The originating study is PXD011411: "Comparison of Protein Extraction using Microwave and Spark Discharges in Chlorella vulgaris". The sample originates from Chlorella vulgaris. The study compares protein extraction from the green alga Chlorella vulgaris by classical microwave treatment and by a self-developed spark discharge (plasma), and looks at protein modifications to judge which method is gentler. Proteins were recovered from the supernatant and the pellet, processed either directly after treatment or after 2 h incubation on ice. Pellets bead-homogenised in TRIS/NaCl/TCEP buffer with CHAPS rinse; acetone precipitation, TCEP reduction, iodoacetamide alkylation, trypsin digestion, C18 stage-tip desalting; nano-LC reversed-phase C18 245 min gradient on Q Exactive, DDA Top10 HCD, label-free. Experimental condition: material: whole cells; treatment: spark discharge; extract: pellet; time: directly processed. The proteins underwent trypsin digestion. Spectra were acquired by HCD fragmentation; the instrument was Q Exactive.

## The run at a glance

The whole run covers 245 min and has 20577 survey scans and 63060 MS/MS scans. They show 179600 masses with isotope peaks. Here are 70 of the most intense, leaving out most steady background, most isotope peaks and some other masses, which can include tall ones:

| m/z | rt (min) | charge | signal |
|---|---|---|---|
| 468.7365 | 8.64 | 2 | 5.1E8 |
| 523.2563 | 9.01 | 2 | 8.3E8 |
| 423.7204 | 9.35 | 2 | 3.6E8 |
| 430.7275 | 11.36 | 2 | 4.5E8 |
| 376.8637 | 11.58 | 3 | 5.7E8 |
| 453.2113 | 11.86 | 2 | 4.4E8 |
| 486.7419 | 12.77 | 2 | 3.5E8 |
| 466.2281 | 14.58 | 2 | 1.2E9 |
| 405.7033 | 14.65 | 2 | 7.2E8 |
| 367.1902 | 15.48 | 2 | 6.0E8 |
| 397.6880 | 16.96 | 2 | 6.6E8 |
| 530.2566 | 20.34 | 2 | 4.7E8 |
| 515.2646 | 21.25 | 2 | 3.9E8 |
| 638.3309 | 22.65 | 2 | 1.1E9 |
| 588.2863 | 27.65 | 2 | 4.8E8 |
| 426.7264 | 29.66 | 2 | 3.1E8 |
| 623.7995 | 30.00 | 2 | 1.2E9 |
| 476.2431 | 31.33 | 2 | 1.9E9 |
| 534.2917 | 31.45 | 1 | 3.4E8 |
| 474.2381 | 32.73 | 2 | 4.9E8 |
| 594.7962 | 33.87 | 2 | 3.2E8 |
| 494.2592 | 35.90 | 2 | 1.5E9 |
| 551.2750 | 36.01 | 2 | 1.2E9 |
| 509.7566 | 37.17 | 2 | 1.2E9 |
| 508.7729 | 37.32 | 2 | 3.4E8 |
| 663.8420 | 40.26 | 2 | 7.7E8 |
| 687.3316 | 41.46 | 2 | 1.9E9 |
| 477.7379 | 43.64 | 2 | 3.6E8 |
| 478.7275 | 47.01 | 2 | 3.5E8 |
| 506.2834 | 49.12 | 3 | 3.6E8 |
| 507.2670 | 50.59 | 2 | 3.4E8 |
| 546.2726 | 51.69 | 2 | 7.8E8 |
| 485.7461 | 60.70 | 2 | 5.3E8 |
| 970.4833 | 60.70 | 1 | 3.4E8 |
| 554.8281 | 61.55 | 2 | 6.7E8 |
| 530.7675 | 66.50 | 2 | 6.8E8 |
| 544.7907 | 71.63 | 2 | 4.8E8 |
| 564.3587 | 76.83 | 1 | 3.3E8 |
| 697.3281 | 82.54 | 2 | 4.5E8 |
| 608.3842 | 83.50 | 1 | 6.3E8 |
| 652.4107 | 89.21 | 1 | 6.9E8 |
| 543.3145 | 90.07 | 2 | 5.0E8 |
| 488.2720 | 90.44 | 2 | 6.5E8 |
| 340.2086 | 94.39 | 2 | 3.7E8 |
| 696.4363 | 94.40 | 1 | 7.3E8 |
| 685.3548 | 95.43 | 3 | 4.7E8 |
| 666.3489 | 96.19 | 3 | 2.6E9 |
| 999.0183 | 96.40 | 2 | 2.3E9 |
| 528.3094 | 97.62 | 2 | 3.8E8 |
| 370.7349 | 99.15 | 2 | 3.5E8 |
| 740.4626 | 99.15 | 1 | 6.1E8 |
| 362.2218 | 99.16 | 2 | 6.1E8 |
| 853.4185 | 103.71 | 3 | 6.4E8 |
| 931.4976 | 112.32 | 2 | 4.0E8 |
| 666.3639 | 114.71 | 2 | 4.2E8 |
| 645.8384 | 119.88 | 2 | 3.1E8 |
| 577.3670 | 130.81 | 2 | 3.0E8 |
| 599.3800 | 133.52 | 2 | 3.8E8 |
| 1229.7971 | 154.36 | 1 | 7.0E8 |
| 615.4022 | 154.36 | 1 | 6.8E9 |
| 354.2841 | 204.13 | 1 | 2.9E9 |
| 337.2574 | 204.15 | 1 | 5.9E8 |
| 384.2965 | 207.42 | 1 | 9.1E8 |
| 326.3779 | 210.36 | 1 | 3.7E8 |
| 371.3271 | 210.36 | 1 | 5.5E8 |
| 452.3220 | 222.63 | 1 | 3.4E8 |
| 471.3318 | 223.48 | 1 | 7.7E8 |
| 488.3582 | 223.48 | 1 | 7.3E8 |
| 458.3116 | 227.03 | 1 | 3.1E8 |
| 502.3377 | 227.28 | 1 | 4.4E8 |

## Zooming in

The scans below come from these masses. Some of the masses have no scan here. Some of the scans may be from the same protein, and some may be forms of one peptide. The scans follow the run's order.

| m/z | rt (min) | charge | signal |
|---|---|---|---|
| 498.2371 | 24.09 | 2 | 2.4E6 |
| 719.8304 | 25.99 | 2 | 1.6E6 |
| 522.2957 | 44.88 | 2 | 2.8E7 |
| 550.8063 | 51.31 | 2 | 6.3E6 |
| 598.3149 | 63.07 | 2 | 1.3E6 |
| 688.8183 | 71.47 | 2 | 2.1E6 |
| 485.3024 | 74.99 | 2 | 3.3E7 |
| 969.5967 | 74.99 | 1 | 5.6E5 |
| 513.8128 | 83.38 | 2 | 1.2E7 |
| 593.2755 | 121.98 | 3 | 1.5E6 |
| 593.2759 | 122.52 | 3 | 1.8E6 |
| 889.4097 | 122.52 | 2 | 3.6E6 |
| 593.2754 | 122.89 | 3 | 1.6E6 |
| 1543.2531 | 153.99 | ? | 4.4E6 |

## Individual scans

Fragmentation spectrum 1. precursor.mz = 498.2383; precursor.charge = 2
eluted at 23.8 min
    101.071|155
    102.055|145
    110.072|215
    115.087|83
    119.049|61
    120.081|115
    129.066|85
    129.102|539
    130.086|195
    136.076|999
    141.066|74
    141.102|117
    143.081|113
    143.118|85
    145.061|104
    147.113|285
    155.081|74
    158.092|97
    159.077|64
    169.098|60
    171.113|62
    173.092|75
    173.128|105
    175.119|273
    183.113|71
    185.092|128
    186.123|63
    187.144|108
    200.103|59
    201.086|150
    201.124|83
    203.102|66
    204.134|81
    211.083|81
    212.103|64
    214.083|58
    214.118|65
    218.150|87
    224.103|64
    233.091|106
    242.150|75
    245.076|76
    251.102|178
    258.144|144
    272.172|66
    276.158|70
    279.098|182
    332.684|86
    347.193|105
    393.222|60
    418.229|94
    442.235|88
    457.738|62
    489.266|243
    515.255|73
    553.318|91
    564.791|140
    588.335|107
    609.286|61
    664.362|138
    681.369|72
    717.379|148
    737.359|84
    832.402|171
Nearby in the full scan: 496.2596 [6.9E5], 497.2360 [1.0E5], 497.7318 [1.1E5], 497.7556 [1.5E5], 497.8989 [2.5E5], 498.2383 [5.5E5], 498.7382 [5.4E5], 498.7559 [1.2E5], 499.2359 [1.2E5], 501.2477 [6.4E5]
Peak annotations: 102.055 = E immonium, 129.102 = y1-H2O, 130.086 = y1-NH3, 136.076 = Y immonium, 147.113 = y1, 214.118 = internal AAA, 242.150 = internal VAA, 251.102 = a2, 258.144 = y2-H2O, 276.158 = y2, 279.098 = b2, 347.193 = y3, 418.229 = y4, 489.266 = y5, 588.335 = y6, 717.379 = y7, 832.402 = y8
Proposed peptide: YDEVAAAEK 0.99

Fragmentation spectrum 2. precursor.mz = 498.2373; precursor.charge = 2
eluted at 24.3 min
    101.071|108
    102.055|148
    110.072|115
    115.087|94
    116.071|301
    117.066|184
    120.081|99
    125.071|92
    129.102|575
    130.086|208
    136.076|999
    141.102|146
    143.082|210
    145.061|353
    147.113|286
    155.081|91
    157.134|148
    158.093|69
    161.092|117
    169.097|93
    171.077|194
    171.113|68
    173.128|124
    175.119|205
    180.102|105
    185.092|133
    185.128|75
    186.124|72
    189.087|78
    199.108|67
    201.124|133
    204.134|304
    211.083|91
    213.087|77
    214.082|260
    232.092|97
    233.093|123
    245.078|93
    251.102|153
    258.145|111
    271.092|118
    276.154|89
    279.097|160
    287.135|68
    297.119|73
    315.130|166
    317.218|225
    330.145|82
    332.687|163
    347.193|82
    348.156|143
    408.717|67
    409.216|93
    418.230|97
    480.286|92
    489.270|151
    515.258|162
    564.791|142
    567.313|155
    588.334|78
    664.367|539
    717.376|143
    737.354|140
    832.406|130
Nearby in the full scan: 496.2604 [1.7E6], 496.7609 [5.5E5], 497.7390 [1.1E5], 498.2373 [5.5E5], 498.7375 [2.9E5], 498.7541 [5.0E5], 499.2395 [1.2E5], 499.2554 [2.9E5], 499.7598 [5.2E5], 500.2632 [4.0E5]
The same precursor as scan 1. Shared peaks include that scan's y1, y2, y3, y4, y5, y6, y7 and y8.
Peak annotations: 102.055 = E immonium, 129.102 = y1-H2O, 130.086 = y1-NH3, 136.076 = Y immonium, 147.113 = y1, 251.102 = a2, 258.145 = y2-H2O, 276.154 = y2, 279.097 = b2, 347.193 = y3, 418.230 = y4, 489.270 = y5, 588.334 = y6, 717.376 = y7, 832.406 = y8
Proposed peptide: YDEVAAAEK 0.99

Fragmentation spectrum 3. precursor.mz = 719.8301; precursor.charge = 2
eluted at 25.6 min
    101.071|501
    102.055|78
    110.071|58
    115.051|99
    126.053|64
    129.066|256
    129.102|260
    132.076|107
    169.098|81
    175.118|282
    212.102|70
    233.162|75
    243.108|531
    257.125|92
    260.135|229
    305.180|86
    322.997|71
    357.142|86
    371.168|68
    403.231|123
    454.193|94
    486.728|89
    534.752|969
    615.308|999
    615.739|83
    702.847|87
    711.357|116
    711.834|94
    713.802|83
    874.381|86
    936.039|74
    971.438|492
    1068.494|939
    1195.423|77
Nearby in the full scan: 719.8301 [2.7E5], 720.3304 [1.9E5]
Peak annotations: 101.071 = Q immonium, 102.055 = E immonium, 115.051 = b2, 175.118 = y1, 243.108 = b3, 257.125 = internal QQ, 357.142 = internal PGSD, 371.168 = b4, 403.231 = y3, 454.193 = internal PPGSD, 534.752 = y10++, 615.308 = y5, 874.381 = y8, 971.438 = y9, 1068.494 = y10
Proposed peptide: GGQQPPGSDPDVER 0.99

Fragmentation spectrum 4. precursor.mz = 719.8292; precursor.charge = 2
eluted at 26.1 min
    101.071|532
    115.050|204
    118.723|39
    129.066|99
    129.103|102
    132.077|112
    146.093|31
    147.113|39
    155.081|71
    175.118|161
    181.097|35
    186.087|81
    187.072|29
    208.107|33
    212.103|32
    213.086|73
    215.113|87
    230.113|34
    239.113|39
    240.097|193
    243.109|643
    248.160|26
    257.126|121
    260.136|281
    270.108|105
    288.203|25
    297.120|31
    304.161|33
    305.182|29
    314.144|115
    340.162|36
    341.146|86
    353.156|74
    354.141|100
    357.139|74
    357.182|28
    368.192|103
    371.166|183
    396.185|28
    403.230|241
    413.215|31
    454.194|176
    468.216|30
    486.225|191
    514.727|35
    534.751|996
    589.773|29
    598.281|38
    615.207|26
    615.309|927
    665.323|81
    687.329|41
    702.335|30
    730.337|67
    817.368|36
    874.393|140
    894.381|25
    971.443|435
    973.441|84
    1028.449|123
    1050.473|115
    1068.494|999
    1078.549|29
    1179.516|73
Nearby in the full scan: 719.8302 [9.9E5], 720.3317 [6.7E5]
Same precursor as scan 3. Recurring here: scan 3's b4, y1, y3, y5, y8, y9, y10 and y10++.
Peak annotations: 101.071 = Q immonium, 115.050 = b2, 155.081 = internal PG, 175.118 = y1, 186.087 = internal GQ, 213.086 = internal DP, 215.113 = a3, 243.109 = b3, 257.126 = internal QQ, 304.161 = y2, 314.144 = internal GQQ, 353.156 = b4-H2O, 354.141 = b4-NH3, 357.139 = internal PGSD, 371.166 = b4, 403.230 = y3, 454.194 = internal PPGSD, 468.216 = b5, 486.225 = y9++, 534.751 = y10++, 589.773 = y11-H2O++, 598.281 = y5-NH3, 615.309 = y5, 730.337 = y6, 817.368 = y7, 874.393 = y8, 971.443 = y9, 1068.494 = y10, 1179.516 = y11-NH3
Proposed peptide: GGQQPPGSDPDVER 0.99

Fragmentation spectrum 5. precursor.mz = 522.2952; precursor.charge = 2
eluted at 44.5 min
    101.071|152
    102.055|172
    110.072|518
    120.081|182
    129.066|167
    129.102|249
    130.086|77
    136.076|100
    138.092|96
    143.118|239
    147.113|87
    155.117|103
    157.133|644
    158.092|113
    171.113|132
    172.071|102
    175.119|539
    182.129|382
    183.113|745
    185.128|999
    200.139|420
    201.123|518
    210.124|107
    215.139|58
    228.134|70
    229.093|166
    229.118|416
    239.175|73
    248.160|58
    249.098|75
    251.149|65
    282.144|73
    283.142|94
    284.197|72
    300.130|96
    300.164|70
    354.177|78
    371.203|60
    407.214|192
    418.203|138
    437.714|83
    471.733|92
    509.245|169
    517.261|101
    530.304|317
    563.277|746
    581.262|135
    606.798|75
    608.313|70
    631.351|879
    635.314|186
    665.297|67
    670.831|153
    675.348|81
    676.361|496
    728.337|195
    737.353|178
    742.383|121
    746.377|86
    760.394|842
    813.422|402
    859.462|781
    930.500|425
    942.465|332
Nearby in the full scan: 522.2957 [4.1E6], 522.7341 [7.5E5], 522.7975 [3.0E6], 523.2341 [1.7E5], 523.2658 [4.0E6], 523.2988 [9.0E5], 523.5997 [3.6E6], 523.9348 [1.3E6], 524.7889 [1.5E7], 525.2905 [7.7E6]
Peak annotations: 102.055 = E immonium, 157.133 = a2, 158.092 = y1-NH3, 175.119 = y1, 185.128 = b2, 284.197 = b3, 530.304 = y5, 631.351 = y6, 742.383 = y7-H2O, 760.394 = y7, 859.462 = y8, 930.500 = y9
Proposed peptide: IAVETGNLAR 0.99

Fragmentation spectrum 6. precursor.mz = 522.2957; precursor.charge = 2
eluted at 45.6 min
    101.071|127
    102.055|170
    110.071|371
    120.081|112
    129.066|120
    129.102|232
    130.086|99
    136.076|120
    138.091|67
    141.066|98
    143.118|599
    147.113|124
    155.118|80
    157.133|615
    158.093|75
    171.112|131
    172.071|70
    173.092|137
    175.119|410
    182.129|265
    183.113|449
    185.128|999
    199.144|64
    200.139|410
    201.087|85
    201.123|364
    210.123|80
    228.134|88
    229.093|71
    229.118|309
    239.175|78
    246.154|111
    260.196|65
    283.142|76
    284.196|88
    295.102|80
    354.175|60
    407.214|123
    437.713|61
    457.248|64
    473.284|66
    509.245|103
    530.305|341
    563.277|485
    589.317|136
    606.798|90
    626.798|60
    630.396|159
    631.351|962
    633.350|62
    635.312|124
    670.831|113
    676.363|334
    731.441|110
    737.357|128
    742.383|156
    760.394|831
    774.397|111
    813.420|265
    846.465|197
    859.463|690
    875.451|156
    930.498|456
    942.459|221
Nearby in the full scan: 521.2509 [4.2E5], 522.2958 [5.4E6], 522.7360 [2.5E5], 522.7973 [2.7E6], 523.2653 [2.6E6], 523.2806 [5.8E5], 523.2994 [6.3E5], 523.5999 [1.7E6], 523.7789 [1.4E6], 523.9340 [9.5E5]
The same precursor as scan 5. Recurring here: scan 5's b2, b3, y1, y5, y6, y7, y8 and y9.
Peak annotations: 102.055 = E immonium, 143.118 = internal AV-CO, 157.133 = a2, 158.093 = y1-NH3, 171.112 = internal AV, 172.071 = internal GN, 175.119 = y1, 185.128 = b2, 200.139 = internal NL-CO, 201.123 = internal VE-CO, 228.134 = internal NL, 229.118 = internal VE, 246.154 = y2, 284.196 = b3, 473.284 = y4, 530.305 = y5, 631.351 = y6, 742.383 = y7-H2O, 760.394 = y7, 859.463 = y8, 930.498 = y9
Proposed peptide: IAVETGNLAR 0.99

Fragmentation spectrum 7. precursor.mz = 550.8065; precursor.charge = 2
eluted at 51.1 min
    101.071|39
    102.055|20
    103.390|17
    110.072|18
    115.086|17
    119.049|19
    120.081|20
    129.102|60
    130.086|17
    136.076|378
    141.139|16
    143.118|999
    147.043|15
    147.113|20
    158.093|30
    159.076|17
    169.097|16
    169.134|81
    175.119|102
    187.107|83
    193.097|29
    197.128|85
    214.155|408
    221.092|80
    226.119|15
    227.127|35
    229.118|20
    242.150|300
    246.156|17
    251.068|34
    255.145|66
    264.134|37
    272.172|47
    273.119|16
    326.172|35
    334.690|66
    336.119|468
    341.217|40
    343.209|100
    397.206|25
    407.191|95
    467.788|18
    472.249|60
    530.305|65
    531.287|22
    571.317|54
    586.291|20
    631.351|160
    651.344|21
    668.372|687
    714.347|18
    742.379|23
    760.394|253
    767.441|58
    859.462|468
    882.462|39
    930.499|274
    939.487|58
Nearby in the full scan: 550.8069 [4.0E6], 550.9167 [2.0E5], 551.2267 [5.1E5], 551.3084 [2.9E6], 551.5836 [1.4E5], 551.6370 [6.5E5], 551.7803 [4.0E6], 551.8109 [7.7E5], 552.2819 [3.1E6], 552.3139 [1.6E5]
Relative to scan 6, the neutral mass is about 57.02 Da heavier. Shared peaks include that scan's y1, y2, y5, y6, y7, y8 and y9. Shifted by that mass: that scan's b2 to 242.150, b3 to 341.217.
Peak annotations: 102.055 = E immonium, 143.118 = a1, 158.093 = y1-NH3, 159.076 = internal TG, 175.119 = y1, 214.155 = a2, 229.118 = internal VE, 242.150 = b2, 246.156 = y2, 273.119 = internal TGN, 341.217 = b3, 530.305 = y5, 631.351 = y6, 742.379 = b7, 760.394 = y7, 859.462 = y8, 930.499 = y9
Proposed peptide: (+57.02)-IAVETGNLAR 0.85

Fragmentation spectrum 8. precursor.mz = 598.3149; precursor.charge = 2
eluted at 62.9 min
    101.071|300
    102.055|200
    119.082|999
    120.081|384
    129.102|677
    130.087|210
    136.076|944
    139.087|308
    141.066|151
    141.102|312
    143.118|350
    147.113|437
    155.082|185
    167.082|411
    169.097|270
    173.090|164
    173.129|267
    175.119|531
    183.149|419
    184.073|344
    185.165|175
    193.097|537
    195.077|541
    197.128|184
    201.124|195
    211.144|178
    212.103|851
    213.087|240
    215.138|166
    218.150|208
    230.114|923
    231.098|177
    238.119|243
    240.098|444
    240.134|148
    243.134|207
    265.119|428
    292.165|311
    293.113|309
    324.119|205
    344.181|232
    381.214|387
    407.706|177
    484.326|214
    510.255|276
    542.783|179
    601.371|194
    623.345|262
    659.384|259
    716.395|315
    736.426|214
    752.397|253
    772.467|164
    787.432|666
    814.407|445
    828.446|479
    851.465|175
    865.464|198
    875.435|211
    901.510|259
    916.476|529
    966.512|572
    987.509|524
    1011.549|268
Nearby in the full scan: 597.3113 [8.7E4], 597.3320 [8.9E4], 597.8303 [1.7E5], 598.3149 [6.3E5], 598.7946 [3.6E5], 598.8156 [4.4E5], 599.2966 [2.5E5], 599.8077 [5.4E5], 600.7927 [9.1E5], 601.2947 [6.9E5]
Peak annotations: 101.071 = Q immonium, 102.055 = E immonium, 129.102 = y1-H2O, 130.087 = y1-NH3, 136.076 = Y immonium, 147.113 = y1, 201.124 = y2-NH3, 212.103 = b2-H2O, 213.087 = b2-NH3, 218.150 = y2, 230.114 = b2, 344.181 = internal TEL, 381.214 = y3, 510.255 = y4, 623.345 = y5, 736.426 = y6, 865.464 = y7, 966.512 = y8
Proposed peptide: TQTELLEYAK 0.99

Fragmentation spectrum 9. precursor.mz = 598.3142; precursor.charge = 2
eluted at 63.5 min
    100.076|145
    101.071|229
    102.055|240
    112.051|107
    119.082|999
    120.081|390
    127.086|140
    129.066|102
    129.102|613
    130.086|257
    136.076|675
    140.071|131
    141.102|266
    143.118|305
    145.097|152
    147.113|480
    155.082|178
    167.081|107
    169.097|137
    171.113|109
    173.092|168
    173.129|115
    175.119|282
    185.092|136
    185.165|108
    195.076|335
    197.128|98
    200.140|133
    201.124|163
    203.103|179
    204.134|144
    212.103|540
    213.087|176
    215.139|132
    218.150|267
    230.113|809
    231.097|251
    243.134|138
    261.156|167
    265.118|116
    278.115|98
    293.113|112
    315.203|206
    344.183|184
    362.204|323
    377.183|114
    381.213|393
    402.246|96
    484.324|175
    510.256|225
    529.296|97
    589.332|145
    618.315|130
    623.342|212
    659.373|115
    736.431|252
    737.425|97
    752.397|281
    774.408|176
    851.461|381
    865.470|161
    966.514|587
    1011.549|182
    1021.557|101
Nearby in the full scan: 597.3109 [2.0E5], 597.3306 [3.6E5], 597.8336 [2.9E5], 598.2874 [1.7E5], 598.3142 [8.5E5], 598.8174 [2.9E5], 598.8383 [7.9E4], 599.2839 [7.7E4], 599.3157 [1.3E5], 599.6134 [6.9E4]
The same precursor as scan 8. The peaks in common include that scan's y1, y2, y3, y4, y5, y6, y7 and y8.
Peak annotations: 101.071 = Q immonium, 102.055 = E immonium, 129.102 = y1-H2O, 130.086 = y1-NH3, 136.076 = Y immonium, 147.113 = y1, 200.140 = y2-H2O, 201.124 = y2-NH3, 212.103 = b2-H2O, 213.087 = b2-NH3, 218.150 = y2, 230.113 = b2, 344.183 = internal TEL, 381.213 = y3, 510.256 = y4, 623.342 = y5, 736.431 = y6, 865.470 = y7, 966.514 = y8
Proposed peptide: TQTELLEYAK 0.99
Probably co-isolated: ATGIVYNITGGK, 2+, precursor 597.33. Ions: 173.092 = b2, 204.134 = y2, 261.156 = y3, 362.204 = y4, 589.332 = y6, 752.397 = y7, 851.461 = y8

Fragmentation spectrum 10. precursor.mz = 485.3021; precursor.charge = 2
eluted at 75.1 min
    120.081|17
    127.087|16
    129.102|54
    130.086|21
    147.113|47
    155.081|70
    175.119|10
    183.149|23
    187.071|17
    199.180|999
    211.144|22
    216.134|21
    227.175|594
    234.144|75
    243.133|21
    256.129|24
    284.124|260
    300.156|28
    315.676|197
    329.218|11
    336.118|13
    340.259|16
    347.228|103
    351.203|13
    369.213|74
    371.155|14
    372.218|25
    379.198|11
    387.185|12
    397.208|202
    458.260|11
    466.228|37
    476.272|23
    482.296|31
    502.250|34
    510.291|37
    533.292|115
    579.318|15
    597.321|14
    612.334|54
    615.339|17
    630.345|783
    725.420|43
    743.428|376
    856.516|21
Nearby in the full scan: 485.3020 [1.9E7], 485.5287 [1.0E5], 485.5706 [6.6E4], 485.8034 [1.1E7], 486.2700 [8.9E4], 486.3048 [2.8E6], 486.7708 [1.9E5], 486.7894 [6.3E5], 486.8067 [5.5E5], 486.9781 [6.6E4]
Peak annotations: 127.087 = internal PG-CO, 129.102 = y1-H2O, 130.086 = y1-NH3, 147.113 = y1, 155.081 = internal PG, 183.149 = internal LP-CO, 187.071 = internal GE, 199.180 = a2, 211.144 = internal LP, 216.134 = y2-H2O, 227.175 = b2, 234.144 = y2, 243.133 = internal EL, 284.124 = internal PGE, 300.156 = internal GEL, 315.676 = y6++, 329.218 = y3-H2O, 340.259 = b3, 347.228 = y3, 372.218 = y7++, 387.185 = internal GELS, 397.208 = internal LPGE, 458.260 = y4-H2O, 476.272 = y4, 533.292 = y5, 612.334 = y6-H2O, 630.345 = y6, 725.420 = y7-H2O, 743.428 = y7, 856.516 = y8
Proposed peptide: LILPGELSK 0.99

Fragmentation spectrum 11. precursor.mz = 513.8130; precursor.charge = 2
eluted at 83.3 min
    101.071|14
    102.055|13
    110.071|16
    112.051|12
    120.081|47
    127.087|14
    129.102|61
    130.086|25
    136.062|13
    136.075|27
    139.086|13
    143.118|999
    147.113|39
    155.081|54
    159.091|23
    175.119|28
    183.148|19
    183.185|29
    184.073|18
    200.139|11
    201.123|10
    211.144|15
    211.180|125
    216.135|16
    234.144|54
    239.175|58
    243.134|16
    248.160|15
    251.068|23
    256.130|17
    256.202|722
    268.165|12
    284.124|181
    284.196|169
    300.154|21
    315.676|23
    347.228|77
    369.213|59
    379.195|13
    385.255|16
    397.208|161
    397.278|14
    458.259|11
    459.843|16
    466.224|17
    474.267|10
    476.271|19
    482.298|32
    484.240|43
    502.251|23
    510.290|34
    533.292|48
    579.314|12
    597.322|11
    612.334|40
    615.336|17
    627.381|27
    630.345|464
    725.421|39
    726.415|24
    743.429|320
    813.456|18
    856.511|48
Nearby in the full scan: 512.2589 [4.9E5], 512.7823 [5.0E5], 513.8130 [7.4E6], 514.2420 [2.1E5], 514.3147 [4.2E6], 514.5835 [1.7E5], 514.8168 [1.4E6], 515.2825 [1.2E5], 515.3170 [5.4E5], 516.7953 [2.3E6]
Relative to scan 10, the neutral mass is about 57.02 Da heavier. The peaks in common include scan 10's y2, y3, y4, y5, y6, y6++, y7 and y8. Shifted by that mass: scan 10's b2 to 284.196, b3 to 397.278.
Peak annotations: 102.055 = E immonium, 127.087 = internal PG-CO, 129.102 = y1-H2O, 130.086 = y1-NH3, 143.118 = a1, 147.113 = y1, 155.081 = internal PG, 183.148 = internal LP-CO, 201.123 = internal LS, 211.144 = internal LP, 216.135 = y2-H2O, 234.144 = y2, 243.134 = internal EL, 256.202 = a2, 268.165 = internal LPG, 284.124 = internal PGE, 284.196 = b2, 300.154 = internal GEL, 315.676 = y6++, 347.228 = y3, 397.208 = internal LPGE, 397.278 = b3, 458.259 = y4-H2O, 476.271 = y4, 484.240 = internal PGELS, 533.292 = y5, 612.334 = y6-H2O, 630.345 = y6, 725.421 = y7-H2O, 743.429 = y7, 856.511 = y8
Proposed peptide: (+57.02)-LILPGELSK 0.90

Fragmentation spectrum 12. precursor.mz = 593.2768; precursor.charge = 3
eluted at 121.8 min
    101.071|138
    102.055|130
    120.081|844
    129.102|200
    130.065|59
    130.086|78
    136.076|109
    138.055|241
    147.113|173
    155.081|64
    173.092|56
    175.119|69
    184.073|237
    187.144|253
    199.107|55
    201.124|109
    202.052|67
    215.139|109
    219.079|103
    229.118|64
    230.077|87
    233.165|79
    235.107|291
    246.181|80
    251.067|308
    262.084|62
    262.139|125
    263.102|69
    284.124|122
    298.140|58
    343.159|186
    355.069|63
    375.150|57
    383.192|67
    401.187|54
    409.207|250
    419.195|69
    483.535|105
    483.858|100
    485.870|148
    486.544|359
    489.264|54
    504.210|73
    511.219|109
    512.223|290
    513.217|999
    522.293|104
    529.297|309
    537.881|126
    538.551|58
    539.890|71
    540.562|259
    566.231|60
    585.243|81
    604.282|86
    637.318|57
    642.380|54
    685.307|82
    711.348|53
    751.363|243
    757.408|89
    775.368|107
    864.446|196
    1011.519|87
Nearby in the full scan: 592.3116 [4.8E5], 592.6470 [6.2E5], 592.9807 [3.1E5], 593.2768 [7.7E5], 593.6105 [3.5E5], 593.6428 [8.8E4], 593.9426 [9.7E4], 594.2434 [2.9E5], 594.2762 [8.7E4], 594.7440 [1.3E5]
Peak annotations: 120.081 = F immonium, 129.102 = y1-H2O, 130.086 = y1-NH3, 147.113 = y1, 155.081 = b2-CH4SO, 219.079 = b2, 262.139 = y2, 343.159 = internal IND, 401.187 = b4-H2O, 409.207 = y3, 419.195 = b4, 522.293 = y4, 566.231 = b5, 637.318 = y5, 751.363 = y6, 864.446 = y7, 1011.519 = y8
Proposed peptide: AM(+15.99)SIM(+15.99)NSFINDIFDK 0.99

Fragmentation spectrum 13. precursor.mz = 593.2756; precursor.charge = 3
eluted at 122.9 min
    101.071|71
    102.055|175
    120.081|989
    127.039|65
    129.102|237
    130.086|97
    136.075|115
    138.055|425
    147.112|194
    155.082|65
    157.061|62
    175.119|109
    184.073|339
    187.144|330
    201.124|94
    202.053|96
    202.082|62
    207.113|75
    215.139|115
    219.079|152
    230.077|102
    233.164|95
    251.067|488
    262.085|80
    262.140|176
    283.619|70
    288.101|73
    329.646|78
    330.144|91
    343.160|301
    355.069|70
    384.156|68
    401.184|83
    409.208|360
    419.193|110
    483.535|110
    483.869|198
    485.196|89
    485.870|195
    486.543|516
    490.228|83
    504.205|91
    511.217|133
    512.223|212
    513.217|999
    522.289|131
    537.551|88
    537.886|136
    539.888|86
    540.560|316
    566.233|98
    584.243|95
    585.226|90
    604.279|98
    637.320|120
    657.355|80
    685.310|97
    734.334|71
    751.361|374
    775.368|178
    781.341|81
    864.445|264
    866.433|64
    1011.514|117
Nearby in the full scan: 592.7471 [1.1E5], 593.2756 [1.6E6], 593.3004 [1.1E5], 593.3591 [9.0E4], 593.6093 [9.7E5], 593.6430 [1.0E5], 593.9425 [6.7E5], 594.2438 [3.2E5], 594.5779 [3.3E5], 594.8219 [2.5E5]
Same precursor as scan 12. Shared peaks include that scan's y1, y2, y3, y4, y5, y6, y7 and y8.
Peak annotations: 120.081 = F immonium, 129.102 = y1-H2O, 130.086 = y1-NH3, 147.112 = y1, 155.082 = b2-CH4SO, 219.079 = b2, 262.140 = y2, 288.101 = b3-H2O, 343.160 = internal IND, 401.184 = b4-H2O, 409.208 = y3, 419.193 = b4, 490.228 = internal FIND, 522.289 = y4, 566.233 = b5, 637.320 = y5, 734.334 = y6-NH3, 751.361 = y6, 864.445 = y7, 1011.514 = y8
Proposed peptide: AM(+15.99)SIM(+15.99)NSFINDIFDK 0.99

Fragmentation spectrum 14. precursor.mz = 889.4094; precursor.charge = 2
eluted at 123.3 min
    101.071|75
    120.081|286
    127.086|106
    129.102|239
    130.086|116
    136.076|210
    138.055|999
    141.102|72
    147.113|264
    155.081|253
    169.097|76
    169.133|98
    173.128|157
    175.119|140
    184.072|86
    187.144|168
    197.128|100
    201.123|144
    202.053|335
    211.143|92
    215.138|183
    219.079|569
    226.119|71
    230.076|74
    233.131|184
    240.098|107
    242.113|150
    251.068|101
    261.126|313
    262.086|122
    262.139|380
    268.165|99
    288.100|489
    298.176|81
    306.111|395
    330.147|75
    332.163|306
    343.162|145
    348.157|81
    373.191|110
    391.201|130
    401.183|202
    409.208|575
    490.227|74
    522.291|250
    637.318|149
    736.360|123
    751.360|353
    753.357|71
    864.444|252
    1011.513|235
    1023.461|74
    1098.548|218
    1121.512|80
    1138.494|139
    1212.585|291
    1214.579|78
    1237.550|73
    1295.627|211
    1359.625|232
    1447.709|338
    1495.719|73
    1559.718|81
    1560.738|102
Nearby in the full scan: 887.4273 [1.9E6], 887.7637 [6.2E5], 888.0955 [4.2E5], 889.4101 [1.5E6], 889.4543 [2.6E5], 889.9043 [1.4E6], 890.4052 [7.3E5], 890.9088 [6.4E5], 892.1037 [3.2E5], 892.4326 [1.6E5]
Same neutral mass as scan 13, at another charge and at about the same time. The peaks in common include that scan's y1, y2, y3, y4, y5, y6, y7 and y8.
Peak annotations: 120.081 = F immonium, 129.102 = y1-H2O, 130.086 = y1-NH3, 147.113 = y1, 155.081 = b2-CH4SO, 173.128 = internal SI-CO, 201.123 = internal SI, 219.079 = b2, 230.076 = internal ND, 233.131 = internal IM(+15.99)-CO, 242.113 = b3-CH4SO, 261.126 = internal IM(+15.99), 262.086 = internal M(+15.99)N, 262.139 = y2, 288.100 = b3-H2O, 306.111 = b3, 330.147 = internal M(+15.99)SI-H2O, 343.162 = internal IND, 348.157 = internal M(+15.99)SI, 391.201 = y3-H2O, 401.183 = b4-H2O, 409.208 = y3, 490.227 = internal FIND, 522.291 = y4, 637.318 = y5, 751.360 = y6, 864.444 = y7, 1011.513 = y8, 1098.548 = y9, 1212.585 = y10, 1295.627 = y11-CH4SO, 1359.625 = y11
Proposed peptide: AM(+15.99)SIM(+15.99)NSFINDIFDK 0.99

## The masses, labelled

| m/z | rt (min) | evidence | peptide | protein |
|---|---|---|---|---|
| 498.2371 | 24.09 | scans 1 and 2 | YDEVAAAEK | Uncharacterized protein (A0A9D4Z0W6) |
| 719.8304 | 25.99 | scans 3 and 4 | GGQQPPGSDPDVER | Uncharacterized protein (A0A9D4Z0W6) |
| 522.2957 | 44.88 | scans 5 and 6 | IAVETGNLAR | Histone H2B (A0A9D4TFW2) |
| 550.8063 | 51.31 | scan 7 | (+57.02)-IAVETGNLAR | Histone H2B (A0A9D4TFW2) |
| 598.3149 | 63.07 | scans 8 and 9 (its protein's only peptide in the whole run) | TQTELLEYAK | Saposin B-type domain-containing protein (A0A9D4YXP1) (rests on one peptide) |
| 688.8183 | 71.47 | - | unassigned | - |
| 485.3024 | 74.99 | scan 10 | LILPGELSK | Histone H2B (A0A9D4TFW2) |
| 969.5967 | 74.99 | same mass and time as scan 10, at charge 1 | LILPGELSK | Histone H2B (A0A9D4TFW2) |
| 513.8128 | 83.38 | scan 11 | (+57.02)-LILPGELSK | Histone H2B (A0A9D4TFW2) |
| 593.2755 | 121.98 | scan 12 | AM(+15.99)SIM(+15.99)NSFINDIFDK | Histone H2B (A0A9D4TFW2) |
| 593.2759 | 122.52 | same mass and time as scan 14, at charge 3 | AM(+15.99)SIM(+15.99)NSFINDIFDK | Histone H2B (A0A9D4TFW2) |
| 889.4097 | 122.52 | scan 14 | AM(+15.99)SIM(+15.99)NSFINDIFDK | Histone H2B (A0A9D4TFW2) |
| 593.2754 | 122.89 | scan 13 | AM(+15.99)SIM(+15.99)NSFINDIFDK | Histone H2B (A0A9D4TFW2) |
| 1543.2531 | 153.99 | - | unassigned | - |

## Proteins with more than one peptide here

- Scans 1, 2, 3 and 4: 2 peptides of Uncharacterized protein (D9Q98_002064, A0A9D4Z0W6). These scans cover residues 59-72 and 170-178 of its 223 residues.
- Scans 5, 6, 7, 10, 11, 12, 13 and 14: 3 peptides of Histone H2B (D9Q98_010011, A0A9D4TFW2). These scans cover residues 119-143 and 161-169 of its 185 residues.